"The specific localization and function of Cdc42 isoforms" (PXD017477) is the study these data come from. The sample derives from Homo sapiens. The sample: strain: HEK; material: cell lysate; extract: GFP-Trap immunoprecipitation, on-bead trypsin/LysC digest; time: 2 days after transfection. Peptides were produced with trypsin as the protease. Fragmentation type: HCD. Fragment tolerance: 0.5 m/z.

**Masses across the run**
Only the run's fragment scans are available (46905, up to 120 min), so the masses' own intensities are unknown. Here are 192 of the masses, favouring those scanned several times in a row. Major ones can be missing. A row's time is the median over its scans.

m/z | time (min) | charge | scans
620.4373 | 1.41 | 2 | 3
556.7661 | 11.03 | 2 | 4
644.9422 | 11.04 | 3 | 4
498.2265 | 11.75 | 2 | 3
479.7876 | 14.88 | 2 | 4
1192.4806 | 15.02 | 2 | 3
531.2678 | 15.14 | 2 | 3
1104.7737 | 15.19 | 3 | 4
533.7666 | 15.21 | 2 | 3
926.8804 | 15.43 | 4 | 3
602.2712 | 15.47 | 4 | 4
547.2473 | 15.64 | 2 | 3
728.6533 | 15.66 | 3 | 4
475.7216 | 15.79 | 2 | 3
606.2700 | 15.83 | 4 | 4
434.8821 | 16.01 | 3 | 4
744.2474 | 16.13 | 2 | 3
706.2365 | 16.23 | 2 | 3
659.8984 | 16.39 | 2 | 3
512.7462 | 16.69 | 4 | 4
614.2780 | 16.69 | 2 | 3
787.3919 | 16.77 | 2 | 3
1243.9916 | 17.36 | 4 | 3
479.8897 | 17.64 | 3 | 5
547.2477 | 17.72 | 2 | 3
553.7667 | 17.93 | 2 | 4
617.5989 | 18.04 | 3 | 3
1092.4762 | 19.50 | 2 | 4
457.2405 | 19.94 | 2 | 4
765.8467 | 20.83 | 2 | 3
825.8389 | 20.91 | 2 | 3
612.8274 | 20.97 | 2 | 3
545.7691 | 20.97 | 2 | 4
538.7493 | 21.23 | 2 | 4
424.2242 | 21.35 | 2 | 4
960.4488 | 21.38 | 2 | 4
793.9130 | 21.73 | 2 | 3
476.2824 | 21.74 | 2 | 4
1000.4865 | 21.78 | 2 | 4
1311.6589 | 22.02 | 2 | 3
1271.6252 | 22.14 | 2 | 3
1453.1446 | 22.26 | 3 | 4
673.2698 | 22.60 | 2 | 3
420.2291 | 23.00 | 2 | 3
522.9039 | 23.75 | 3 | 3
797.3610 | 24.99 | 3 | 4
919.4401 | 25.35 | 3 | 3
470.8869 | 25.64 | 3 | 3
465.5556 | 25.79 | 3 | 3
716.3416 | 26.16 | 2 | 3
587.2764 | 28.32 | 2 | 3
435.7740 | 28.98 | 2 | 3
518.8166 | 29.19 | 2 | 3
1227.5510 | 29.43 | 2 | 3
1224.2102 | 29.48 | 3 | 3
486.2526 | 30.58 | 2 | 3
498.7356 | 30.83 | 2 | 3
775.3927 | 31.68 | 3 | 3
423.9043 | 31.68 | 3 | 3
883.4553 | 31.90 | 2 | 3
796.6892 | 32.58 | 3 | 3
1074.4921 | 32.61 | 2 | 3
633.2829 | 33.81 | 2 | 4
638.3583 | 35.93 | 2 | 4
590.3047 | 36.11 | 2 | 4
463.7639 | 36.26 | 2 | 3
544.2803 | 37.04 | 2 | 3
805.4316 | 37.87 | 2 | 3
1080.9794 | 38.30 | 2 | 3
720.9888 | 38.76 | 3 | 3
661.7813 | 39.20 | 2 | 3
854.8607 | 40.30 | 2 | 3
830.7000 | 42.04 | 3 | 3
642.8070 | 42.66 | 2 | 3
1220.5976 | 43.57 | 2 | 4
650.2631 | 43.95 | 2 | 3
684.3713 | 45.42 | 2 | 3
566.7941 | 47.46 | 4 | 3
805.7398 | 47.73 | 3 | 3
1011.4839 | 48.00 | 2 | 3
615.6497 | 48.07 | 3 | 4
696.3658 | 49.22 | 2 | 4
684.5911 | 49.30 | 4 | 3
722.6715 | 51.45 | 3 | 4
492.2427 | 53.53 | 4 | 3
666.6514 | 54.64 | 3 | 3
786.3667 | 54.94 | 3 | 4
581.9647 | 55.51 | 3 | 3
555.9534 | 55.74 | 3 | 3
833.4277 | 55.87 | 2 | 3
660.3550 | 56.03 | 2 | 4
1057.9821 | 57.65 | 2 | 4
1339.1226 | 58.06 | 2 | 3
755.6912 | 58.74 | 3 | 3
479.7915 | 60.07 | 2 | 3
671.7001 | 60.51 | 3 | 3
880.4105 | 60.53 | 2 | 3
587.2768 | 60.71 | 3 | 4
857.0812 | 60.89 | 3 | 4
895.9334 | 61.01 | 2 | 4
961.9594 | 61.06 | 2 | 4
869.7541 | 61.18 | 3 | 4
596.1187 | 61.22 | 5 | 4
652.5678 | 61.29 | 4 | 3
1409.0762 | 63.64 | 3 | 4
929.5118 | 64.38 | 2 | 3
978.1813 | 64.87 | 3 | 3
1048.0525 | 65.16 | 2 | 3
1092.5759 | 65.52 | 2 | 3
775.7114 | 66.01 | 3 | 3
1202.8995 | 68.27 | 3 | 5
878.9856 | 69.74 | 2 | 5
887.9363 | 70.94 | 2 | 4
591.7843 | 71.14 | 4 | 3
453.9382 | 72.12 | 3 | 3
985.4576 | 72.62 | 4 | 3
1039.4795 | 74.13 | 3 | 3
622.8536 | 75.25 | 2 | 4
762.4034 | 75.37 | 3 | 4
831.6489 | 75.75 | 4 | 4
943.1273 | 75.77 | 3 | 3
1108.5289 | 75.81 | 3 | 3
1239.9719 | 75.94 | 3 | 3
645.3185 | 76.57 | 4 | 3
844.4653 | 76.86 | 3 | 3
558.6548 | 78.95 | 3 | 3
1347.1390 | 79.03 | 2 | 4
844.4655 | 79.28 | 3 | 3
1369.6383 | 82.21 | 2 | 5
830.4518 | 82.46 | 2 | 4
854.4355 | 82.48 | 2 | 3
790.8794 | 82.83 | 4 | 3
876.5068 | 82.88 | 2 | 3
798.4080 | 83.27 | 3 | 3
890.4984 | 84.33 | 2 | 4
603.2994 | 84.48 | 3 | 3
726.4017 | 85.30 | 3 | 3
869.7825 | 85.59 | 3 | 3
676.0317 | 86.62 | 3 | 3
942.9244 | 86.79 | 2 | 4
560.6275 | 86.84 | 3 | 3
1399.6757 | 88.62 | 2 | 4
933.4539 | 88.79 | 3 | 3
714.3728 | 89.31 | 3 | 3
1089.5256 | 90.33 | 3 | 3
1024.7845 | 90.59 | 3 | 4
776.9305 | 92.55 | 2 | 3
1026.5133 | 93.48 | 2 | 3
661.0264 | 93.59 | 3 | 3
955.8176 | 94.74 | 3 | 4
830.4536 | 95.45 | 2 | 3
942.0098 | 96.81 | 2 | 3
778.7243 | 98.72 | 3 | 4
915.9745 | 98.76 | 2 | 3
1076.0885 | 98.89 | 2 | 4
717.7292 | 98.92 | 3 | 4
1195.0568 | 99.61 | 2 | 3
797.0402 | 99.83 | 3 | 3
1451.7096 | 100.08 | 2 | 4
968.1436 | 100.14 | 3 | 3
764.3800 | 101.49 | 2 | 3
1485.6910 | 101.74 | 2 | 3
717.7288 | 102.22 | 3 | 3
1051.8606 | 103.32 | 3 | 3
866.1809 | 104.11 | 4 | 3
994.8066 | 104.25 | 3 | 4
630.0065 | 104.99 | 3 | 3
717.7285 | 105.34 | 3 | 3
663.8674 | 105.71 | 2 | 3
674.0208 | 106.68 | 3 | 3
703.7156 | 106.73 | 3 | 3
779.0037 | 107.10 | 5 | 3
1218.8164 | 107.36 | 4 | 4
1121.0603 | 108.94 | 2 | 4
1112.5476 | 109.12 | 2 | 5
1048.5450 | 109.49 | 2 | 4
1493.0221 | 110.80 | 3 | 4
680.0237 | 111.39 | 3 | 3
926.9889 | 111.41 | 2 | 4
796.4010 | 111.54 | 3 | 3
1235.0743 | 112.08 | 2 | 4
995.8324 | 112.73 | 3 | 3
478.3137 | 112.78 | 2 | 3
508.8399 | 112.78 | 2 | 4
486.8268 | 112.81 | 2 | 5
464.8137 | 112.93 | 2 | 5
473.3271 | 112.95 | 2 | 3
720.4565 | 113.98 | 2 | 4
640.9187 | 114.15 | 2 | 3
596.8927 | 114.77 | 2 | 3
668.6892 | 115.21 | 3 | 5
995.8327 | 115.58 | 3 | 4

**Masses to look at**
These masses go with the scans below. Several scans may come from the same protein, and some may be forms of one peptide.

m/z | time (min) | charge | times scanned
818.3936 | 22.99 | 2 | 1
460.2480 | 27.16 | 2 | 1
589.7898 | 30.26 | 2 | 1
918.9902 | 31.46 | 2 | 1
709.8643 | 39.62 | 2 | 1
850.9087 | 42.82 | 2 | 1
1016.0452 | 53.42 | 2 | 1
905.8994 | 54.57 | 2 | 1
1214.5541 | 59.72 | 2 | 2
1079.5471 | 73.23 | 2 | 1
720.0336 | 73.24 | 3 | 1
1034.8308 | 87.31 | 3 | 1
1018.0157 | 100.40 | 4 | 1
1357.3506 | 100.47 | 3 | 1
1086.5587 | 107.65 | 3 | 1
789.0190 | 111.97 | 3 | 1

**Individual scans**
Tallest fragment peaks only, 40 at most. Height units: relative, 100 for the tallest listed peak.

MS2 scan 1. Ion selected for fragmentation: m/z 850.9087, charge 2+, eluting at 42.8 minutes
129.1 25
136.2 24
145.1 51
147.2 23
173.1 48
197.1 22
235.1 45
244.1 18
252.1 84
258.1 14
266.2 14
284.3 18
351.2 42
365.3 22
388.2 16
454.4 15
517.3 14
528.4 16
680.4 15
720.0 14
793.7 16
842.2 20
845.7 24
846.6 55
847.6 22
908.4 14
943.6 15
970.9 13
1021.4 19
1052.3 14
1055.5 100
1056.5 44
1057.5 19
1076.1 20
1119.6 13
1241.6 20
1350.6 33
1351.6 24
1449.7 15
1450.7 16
Leading candidate: NHVCQYYIYELQK 90%
Ions assigned: y1-18 129.1, Y immonium 136.2, y1 147.2, b2-17 235.1, b2 252.1, y2-17 258.1, b3 351.2, y3 388.2, y4 517.3, y5 680.4, precursor-18(2+) 842.2, b7 908.4, b8 1021.4, y8 1119.6, y10 1350.6, y10+i 1351.6, y11 1449.7, y11+i 1450.7

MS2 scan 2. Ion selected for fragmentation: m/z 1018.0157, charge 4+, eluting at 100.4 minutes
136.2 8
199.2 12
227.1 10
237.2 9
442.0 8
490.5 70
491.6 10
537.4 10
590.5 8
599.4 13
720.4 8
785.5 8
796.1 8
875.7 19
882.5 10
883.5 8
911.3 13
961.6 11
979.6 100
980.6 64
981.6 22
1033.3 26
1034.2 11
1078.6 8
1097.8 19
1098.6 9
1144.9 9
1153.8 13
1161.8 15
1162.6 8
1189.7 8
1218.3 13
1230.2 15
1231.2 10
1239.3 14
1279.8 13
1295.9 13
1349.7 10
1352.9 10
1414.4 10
Leading candidate: GHDKVPGAWTEINGQMVTFYGSTLLNSSVPPGEPLEIK 90%
Ions assigned: Y immonium 136.2, y8(2+) 442.0, y9(2+) 490.5, b5 537.4, y5 599.4, y7 785.5, b15(2+) 796.1, y8 882.5, y8+i 883.5, b17(2+) 911.3, b18(2+) or y9-18 961.6, y9 979.6, y9+i 980.6, y10 1078.6, b21(2+) 1144.9, b23-18(2+) 1230.2, b23(2+) 1239.3, b24(2+) 1295.9, y13-17 1349.7

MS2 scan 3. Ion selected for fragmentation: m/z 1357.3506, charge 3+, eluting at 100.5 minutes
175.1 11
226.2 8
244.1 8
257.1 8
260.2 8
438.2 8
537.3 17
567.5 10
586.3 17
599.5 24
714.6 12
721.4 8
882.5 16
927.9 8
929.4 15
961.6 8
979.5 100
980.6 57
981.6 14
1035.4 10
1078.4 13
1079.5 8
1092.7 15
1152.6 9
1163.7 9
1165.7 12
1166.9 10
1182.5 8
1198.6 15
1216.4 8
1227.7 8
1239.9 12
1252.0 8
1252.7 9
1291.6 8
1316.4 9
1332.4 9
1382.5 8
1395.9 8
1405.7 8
Leading candidate: GHDKVPGAWTEINGQMVTFYGSTLLNSSVPPGEPLEIK at M+1 65%; alternatively GHDKVPGAWTEIN[+0.9840]GQMVTFYGSTLLNSSVPPGEPLEIK 20%
The extra dalton could be deamidation or an isotope peak.
Ions assigned under the best match: y2 260.2, b4 438.2, b5 537.3, y5 599.5, y8 882.5, y9 979.5, y9+i 980.6, b19(2+) 1035.4, y11 1165.7, b35(3+) 1227.7, y23(2+) 1239.9, y12 1252.7, b12 1291.6, b13 1405.7

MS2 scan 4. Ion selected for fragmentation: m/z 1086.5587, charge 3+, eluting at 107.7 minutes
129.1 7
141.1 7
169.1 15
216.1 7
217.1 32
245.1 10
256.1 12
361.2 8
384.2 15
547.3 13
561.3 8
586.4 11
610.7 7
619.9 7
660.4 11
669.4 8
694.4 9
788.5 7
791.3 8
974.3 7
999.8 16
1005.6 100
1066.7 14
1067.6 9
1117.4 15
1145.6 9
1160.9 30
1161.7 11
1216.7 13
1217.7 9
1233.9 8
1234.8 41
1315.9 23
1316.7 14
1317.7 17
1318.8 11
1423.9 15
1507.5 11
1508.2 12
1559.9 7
Leading candidate: MIPASQYFSTGETSVVELTAEEVKVAETIK 90%
Ions assigned: y1-18 129.1, a2 217.1, b2 245.1, y3 361.2, y5 561.3, y6 660.4, y7 788.5, b7 791.3, y28(3+) 1005.6, y20(2+) 1066.7, y21(2+) 1117.4, y10 1145.6, y22(2+) 1160.9, y11 1216.7, y11+i 1217.7, y23(2+) 1233.9, y24(2+) 1315.9, y12 1317.7, y12+i 1318.8, y28(2+) 1507.5, y14 1559.9

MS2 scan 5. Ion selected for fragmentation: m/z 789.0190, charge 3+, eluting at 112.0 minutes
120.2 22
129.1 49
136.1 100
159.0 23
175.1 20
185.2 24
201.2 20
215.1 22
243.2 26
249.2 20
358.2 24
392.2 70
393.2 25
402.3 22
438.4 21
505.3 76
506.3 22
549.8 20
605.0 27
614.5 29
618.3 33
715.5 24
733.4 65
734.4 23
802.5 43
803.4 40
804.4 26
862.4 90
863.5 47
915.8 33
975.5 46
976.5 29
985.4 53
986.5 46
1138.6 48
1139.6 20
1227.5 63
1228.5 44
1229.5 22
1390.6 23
Leading candidate: GQTEHDEGMLEYLEDIIGCGR 90%
Ions assigned: Y immonium 136.1, y1 175.1, y2-17 215.1, y4 392.2, y4+i 393.2, y5 505.3, y5+i 506.3, b10(2+) 549.8, b11(2+) 614.5, y6 618.3, y7 733.4, y7+i 734.4, y8 862.4, y8+i 863.5, y9 or y17(2+) 975.5, b9 985.4, y10 1138.6, y10+i 1139.6, b11 1227.5, b11+i 1228.5, b12 1390.6

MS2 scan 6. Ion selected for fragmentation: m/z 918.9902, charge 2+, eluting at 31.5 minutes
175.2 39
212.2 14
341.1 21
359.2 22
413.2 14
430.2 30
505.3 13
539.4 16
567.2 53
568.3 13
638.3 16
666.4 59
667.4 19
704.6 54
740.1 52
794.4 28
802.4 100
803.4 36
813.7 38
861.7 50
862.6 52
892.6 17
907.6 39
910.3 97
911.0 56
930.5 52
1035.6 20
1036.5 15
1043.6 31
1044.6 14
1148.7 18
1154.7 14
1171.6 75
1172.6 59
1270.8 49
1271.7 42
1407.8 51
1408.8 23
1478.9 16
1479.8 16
Leading candidate: NPFAHVQLKPTVTNDR 99%
Ions assigned: y1 175.2, b2 212.2, b3-18 341.1, b3 359.2, b4-17 413.2, b4 430.2, y4 505.3, a5 539.4, b5 567.2, b5+i 568.3, a6 638.3, b6 666.4, b6+i 667.4, y12(2+) 704.6, y13(2+) 740.1, b7 794.4, y7 802.4, y7+i 803.4, y14(2+) 813.7, b8 907.6, precursor-18(2+) 910.3, precursor-17(2+) 911.0, y8 930.5, b9 1035.6, b9+i 1036.5, y9 1043.6, y9+i 1044.6, y10-17 1154.7, y10 1171.6, y10+i 1172.6, y11 1270.8, y11+i 1271.7, y12 1407.8, y12+i 1408.8, y13 1478.9, y13+i 1479.8

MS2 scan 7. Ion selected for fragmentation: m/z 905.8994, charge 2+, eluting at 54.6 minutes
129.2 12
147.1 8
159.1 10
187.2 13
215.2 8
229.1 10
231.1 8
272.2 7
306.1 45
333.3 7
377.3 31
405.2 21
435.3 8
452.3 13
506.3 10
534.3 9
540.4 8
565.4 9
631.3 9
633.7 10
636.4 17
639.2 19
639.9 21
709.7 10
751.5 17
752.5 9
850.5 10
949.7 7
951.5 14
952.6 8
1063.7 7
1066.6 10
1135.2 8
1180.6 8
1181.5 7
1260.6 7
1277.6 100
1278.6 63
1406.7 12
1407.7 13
Leading candidate: SCDVEPNDTVDALYNR 90%
Ions assigned: y2-17 272.2, b3 306.1, a4 377.3, b4 405.2, y3-17 435.3, y3 452.3, a5 506.3, b5 534.3, y4 565.4, b6 631.3, y5 636.4, y11(2+) 639.2, y6 751.5, y6+i 752.5, y7 850.5, y8 951.5, y8+i 952.6, y9 1066.6, y10 1180.6, y10+i 1181.5, y11-17 1260.6, y11 1277.6, y11+i 1278.6, y12 1406.7

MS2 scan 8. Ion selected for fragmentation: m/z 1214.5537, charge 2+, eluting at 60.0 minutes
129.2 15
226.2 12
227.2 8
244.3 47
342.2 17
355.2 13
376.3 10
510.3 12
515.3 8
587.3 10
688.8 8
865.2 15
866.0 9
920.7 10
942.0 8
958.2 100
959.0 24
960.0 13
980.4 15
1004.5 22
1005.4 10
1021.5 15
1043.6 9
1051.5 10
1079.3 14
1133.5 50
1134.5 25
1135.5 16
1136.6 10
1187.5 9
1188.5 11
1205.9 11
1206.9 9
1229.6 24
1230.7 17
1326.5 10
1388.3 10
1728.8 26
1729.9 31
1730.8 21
Leading candidate: KAAAPAPEEEMDECEQALAAEPK 90%
Ions assigned: y1-18 129.2, y2-18 226.2, y2 244.3, b4 342.2, y3-18 355.2, b6 510.3, y5 515.3, b9 or b16(2+) 865.2, y11 1188.5, b16 1729.9, b16+i 1730.8

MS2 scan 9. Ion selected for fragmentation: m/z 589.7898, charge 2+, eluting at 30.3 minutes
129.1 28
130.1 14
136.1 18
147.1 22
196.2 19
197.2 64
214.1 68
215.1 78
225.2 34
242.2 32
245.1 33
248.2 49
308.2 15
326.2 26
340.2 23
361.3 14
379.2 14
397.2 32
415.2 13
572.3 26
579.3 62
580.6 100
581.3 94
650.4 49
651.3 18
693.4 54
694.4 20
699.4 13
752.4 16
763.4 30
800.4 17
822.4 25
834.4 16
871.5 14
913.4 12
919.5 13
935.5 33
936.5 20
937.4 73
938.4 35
Leading candidate: QLDECASAITK 90%
Ions assigned: y1-18 129.1, y1 147.1, a2 214.1, b2-17 225.2, b2 242.2, y2 248.2, b3-17 340.2, y3 361.3, y4-17 415.2, b5-17 or y6-18 572.3, precursor-18(2+) 580.6, y7 693.4, y7+i 694.4, b8-18 800.4, y8 822.4, b9-18 913.4, y9-18 919.5, y9 937.4, y9+i 938.4

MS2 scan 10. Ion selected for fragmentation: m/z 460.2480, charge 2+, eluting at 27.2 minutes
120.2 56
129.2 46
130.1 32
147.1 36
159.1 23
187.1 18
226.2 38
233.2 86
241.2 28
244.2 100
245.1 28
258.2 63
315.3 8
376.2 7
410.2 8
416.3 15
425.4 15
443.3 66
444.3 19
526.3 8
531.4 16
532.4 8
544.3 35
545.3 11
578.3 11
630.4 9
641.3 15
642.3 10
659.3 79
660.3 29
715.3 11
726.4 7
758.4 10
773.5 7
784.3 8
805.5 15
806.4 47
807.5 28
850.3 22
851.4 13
Leading candidate: LFDTPQAK 95%
Ions assigned: F immonium 120.2, y1-18 129.2, y1 147.1, a2 233.2, b3 376.2, y4 443.3, y4+i 444.3, y5-18 526.3, y5 544.3, y5+i 545.3, y6-18 641.3, y6 659.3, y6+i 660.3, b7 773.5, y7 806.4, y7+i 807.5

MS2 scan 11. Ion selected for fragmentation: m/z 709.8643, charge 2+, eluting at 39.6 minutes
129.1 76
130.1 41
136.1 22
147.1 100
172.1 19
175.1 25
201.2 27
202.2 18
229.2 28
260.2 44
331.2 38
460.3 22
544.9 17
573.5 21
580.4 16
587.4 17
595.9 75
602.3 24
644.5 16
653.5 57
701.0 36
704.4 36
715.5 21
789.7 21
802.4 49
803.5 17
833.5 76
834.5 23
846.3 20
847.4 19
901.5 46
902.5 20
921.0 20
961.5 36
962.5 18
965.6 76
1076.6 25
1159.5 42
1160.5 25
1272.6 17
Leading candidate: LDNDKEMLEALK 99%
Ions assigned: y1-18 129.1, y1 147.1, a2 201.2, b2 229.2, y2 260.2, y3 331.2, y4 460.3, b9(2+) 544.9, y5 573.5, b10(2+) 580.4, y10(2+) 595.9, y11-18(2+) 644.5, y11(2+) 653.5, precursor-18(2+) 701.0, y6 704.4, b6 715.5, y7 833.5, y7+i 834.5, b7 846.3, y8 961.5, y8+i 962.5, y9 1076.6, b10 1159.5, b10+i 1160.5, b11 1272.6

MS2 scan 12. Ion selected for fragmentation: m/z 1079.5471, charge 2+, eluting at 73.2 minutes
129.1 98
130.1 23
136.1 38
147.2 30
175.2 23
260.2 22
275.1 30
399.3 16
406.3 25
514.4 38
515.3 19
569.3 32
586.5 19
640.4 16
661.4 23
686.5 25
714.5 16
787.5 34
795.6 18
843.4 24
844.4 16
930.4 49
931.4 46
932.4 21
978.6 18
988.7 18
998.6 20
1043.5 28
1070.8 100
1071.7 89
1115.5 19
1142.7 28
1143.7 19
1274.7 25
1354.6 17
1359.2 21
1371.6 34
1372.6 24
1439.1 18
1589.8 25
Leading candidate: RLEDLSESIVNDFAYMKK 99%
Ions assigned: a1 129.1, Y immonium 136.1, y1 147.2, y2 275.1, b3 399.3, y3 406.3, b4 514.4, y4 569.3, y5 640.4, a6 or b12(2+) 686.5, b6 714.5, y6 787.5, b14(2+) 795.6, b7 843.4, b7+i 844.4, b8 930.4, y8-18 998.6, b9 1043.5, precursor-18(2+) 1070.8, y9 1115.5, b10 1142.7, b10+i 1143.7, b12-17 1354.6, b12 1371.6, b12+i 1372.6, b14 1589.8

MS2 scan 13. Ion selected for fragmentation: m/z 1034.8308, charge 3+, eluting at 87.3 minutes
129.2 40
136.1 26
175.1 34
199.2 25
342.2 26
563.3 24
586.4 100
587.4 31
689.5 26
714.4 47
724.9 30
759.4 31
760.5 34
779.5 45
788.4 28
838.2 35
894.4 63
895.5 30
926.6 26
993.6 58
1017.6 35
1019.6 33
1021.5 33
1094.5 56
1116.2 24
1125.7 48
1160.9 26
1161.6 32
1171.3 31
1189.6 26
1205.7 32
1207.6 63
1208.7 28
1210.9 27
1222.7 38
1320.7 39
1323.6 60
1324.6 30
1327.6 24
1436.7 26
Leading candidate: GQFHEYQESTIGAAFLTQTVCLDDTTVK 90%
Ions assigned: y1-18 129.2, Y immonium 136.1, y5 563.3, b12(2+) 689.5, b13(2+) 724.9, b14(2+) 760.5, y8 894.4, y8+i 895.5, y9 993.6, b8 1019.6, y10 1094.5, y22(2+) 1171.3, b10-18 1189.6, b10 1207.6, b10+i 1208.7, y11 1222.7, b11 1320.7, y12 1323.6, y12+i 1324.6, y13 1436.7

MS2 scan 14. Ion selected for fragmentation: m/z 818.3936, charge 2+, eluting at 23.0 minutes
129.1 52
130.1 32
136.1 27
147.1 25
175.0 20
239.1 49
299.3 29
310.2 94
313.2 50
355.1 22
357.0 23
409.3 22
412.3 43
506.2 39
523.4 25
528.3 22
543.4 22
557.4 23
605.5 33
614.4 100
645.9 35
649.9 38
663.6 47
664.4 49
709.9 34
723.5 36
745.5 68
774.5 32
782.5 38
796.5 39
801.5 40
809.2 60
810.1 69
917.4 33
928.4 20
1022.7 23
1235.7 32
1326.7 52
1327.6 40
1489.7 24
Leading candidate: SEEMHRLTENVYK 99%
Ions assigned: y1-18 129.1, Y immonium 136.1, y1 147.1, y2 310.2, y3 409.3, y4 523.4, b9(2+) 557.4, b5 614.4, y10(2+) 645.9, b12(2+) 745.5, precursor-18(2+) 809.2, y8 1022.7, b11 1326.7, b11+i 1327.6, b12 1489.7

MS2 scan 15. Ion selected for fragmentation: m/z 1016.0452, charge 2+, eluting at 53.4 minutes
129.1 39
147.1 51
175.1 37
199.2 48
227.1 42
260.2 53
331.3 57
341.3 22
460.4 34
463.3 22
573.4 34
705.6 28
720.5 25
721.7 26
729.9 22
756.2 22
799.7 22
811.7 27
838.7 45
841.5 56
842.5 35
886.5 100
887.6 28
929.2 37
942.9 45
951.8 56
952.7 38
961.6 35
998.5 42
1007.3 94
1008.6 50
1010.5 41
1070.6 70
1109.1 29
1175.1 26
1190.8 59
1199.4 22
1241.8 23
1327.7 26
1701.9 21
Compared with scan 11, this peptide measures about 612.36 Da heavier. Shared peaks include that scan's y1, y2, y3, y4, y5 and y8. Moved by the same mass, divided by the ion's charge: that scan's b2 to 841.5 (b7 here), b6 to 1327.7 (b11 here), b10(2+) to 886.5 (b15(2+) here).
Leading candidate: ILETRLDNDKEMLEALK 99%
Ions assigned: y1-18 129.1, y1 147.1, a2 199.2, b2 227.1, y2 260.2, y3 331.3, y4 460.4, y5 573.4, b12(2+) 729.9, y14(2+) 838.7, b7 841.5, b7+i 842.5, b15(2+) 886.5, y8 961.6, precursor-18(2+) 1007.3, b9 1070.6, y10 1190.8, b11 1327.7

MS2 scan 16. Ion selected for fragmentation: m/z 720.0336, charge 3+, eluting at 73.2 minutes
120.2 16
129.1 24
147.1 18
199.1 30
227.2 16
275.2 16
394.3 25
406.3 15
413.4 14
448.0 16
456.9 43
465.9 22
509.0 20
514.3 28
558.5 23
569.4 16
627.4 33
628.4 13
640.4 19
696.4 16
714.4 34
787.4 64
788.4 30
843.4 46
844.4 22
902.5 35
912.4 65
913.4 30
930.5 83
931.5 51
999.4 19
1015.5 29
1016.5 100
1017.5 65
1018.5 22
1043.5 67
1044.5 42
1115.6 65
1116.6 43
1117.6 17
The same neutral mass as scan 12, in a different charge state and at about the same time. Shared peaks include that scan's b9, y1, y2, y3, y4, y5, y6 and y9.
Leading candidate: RLEDLSESIVNDFAYMKK 99%
Ions assigned: F immonium 120.2, a1 or y1-18 129.1, y1 147.1, y2 275.2, y6(2+) 394.3, y3 406.3, b7-18(2+) 413.4, b8(2+) 465.9, y8(2+) 509.0, b4 514.3, y9(2+) 558.5, y4 569.4, b5 627.4, b5+i 628.4, y5 640.4, b6-18 696.4, b6 714.4, y6 787.4, y6+i 788.4, b7 843.4, b7+i 844.4, y7 902.5, b8-18 912.4, b8 930.5, b8+i 931.5, y8-17 999.4, y8 1016.5, y8+i 1017.5, b9 1043.5, b9+i 1044.5, y9 1115.6, y9+i 1116.6

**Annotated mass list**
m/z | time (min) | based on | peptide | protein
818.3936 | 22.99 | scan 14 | SEEMHRLTENVYK | BAIAP2
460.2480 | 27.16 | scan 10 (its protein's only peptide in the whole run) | LFDTPQAK | TLCD3A (rests on one peptide)
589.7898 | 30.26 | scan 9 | QLDECASAITK | SMC4
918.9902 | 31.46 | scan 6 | NPFAHVQLKPTVTNDR | BAIAP2
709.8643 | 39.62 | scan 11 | LDNDKEMLEALK | COG6
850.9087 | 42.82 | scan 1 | NHVCQYYIYELQK | SMC4
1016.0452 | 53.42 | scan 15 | ILETRLDNDKEMLEALK | COG6
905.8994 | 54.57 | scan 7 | SCDVEPNDTVDALYNR | ALDH1L2
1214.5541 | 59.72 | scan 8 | KAAAPAPEEEMDECEQALAAEPK | EEF1G
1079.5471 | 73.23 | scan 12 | RLEDLSESIVNDFAYMKK | TMED10
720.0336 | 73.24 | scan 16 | RLEDLSESIVNDFAYMKK | TMED10
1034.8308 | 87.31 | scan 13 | GQFHEYQESTIGAAFLTQTVCLDDTTVK | RAB5C
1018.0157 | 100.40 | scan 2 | GHDKVPGAWTEINGQMVTFYGSTLLNSSVPPGEPLEIK | ALDH1L2
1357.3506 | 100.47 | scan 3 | GHDKVPGAWTEINGQMVTFYGSTLLNSSVPPGEPLEIK at M+1 (uncertain) | ALDH1L2
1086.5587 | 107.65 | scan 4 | MIPASQYFSTGETSVVELTAEEVKVAETIK | ALDH1L2
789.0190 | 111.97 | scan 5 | GQTEHDEGMLEYLEDIIGCGR | SMC4

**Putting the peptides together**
- Scans 1, 5 and 9: 3 peptides of Structural maintenance of chromosomes protein 4 (SMC4, Q9NTJ3). These scans cover residues 242-262, 320-332 and 912-922 of its 1288 residues.
- Scans 2, 3, 4 and 7: 3 peptides of Mitochondrial 10-formyltetrahydrofolate dehydrogenase (ALDH1L2, Q3SY69). These scans cover residues 173-188, 248-285 and 320-349 of its 923 residues.
- Scans 6 and 14: 2 peptides of BAR/IMD domain-containing adapter protein 2 (BAIAP2, Q9UQB8). These scans cover residues 6-18 and 513-528 of its 552 residues.
- Scans 11 and 15: 2 peptides of Conserved oligomeric Golgi complex subunit 6 (COG6, Q9Y2V7). These scans cover residues 42-58 of its 657 residues.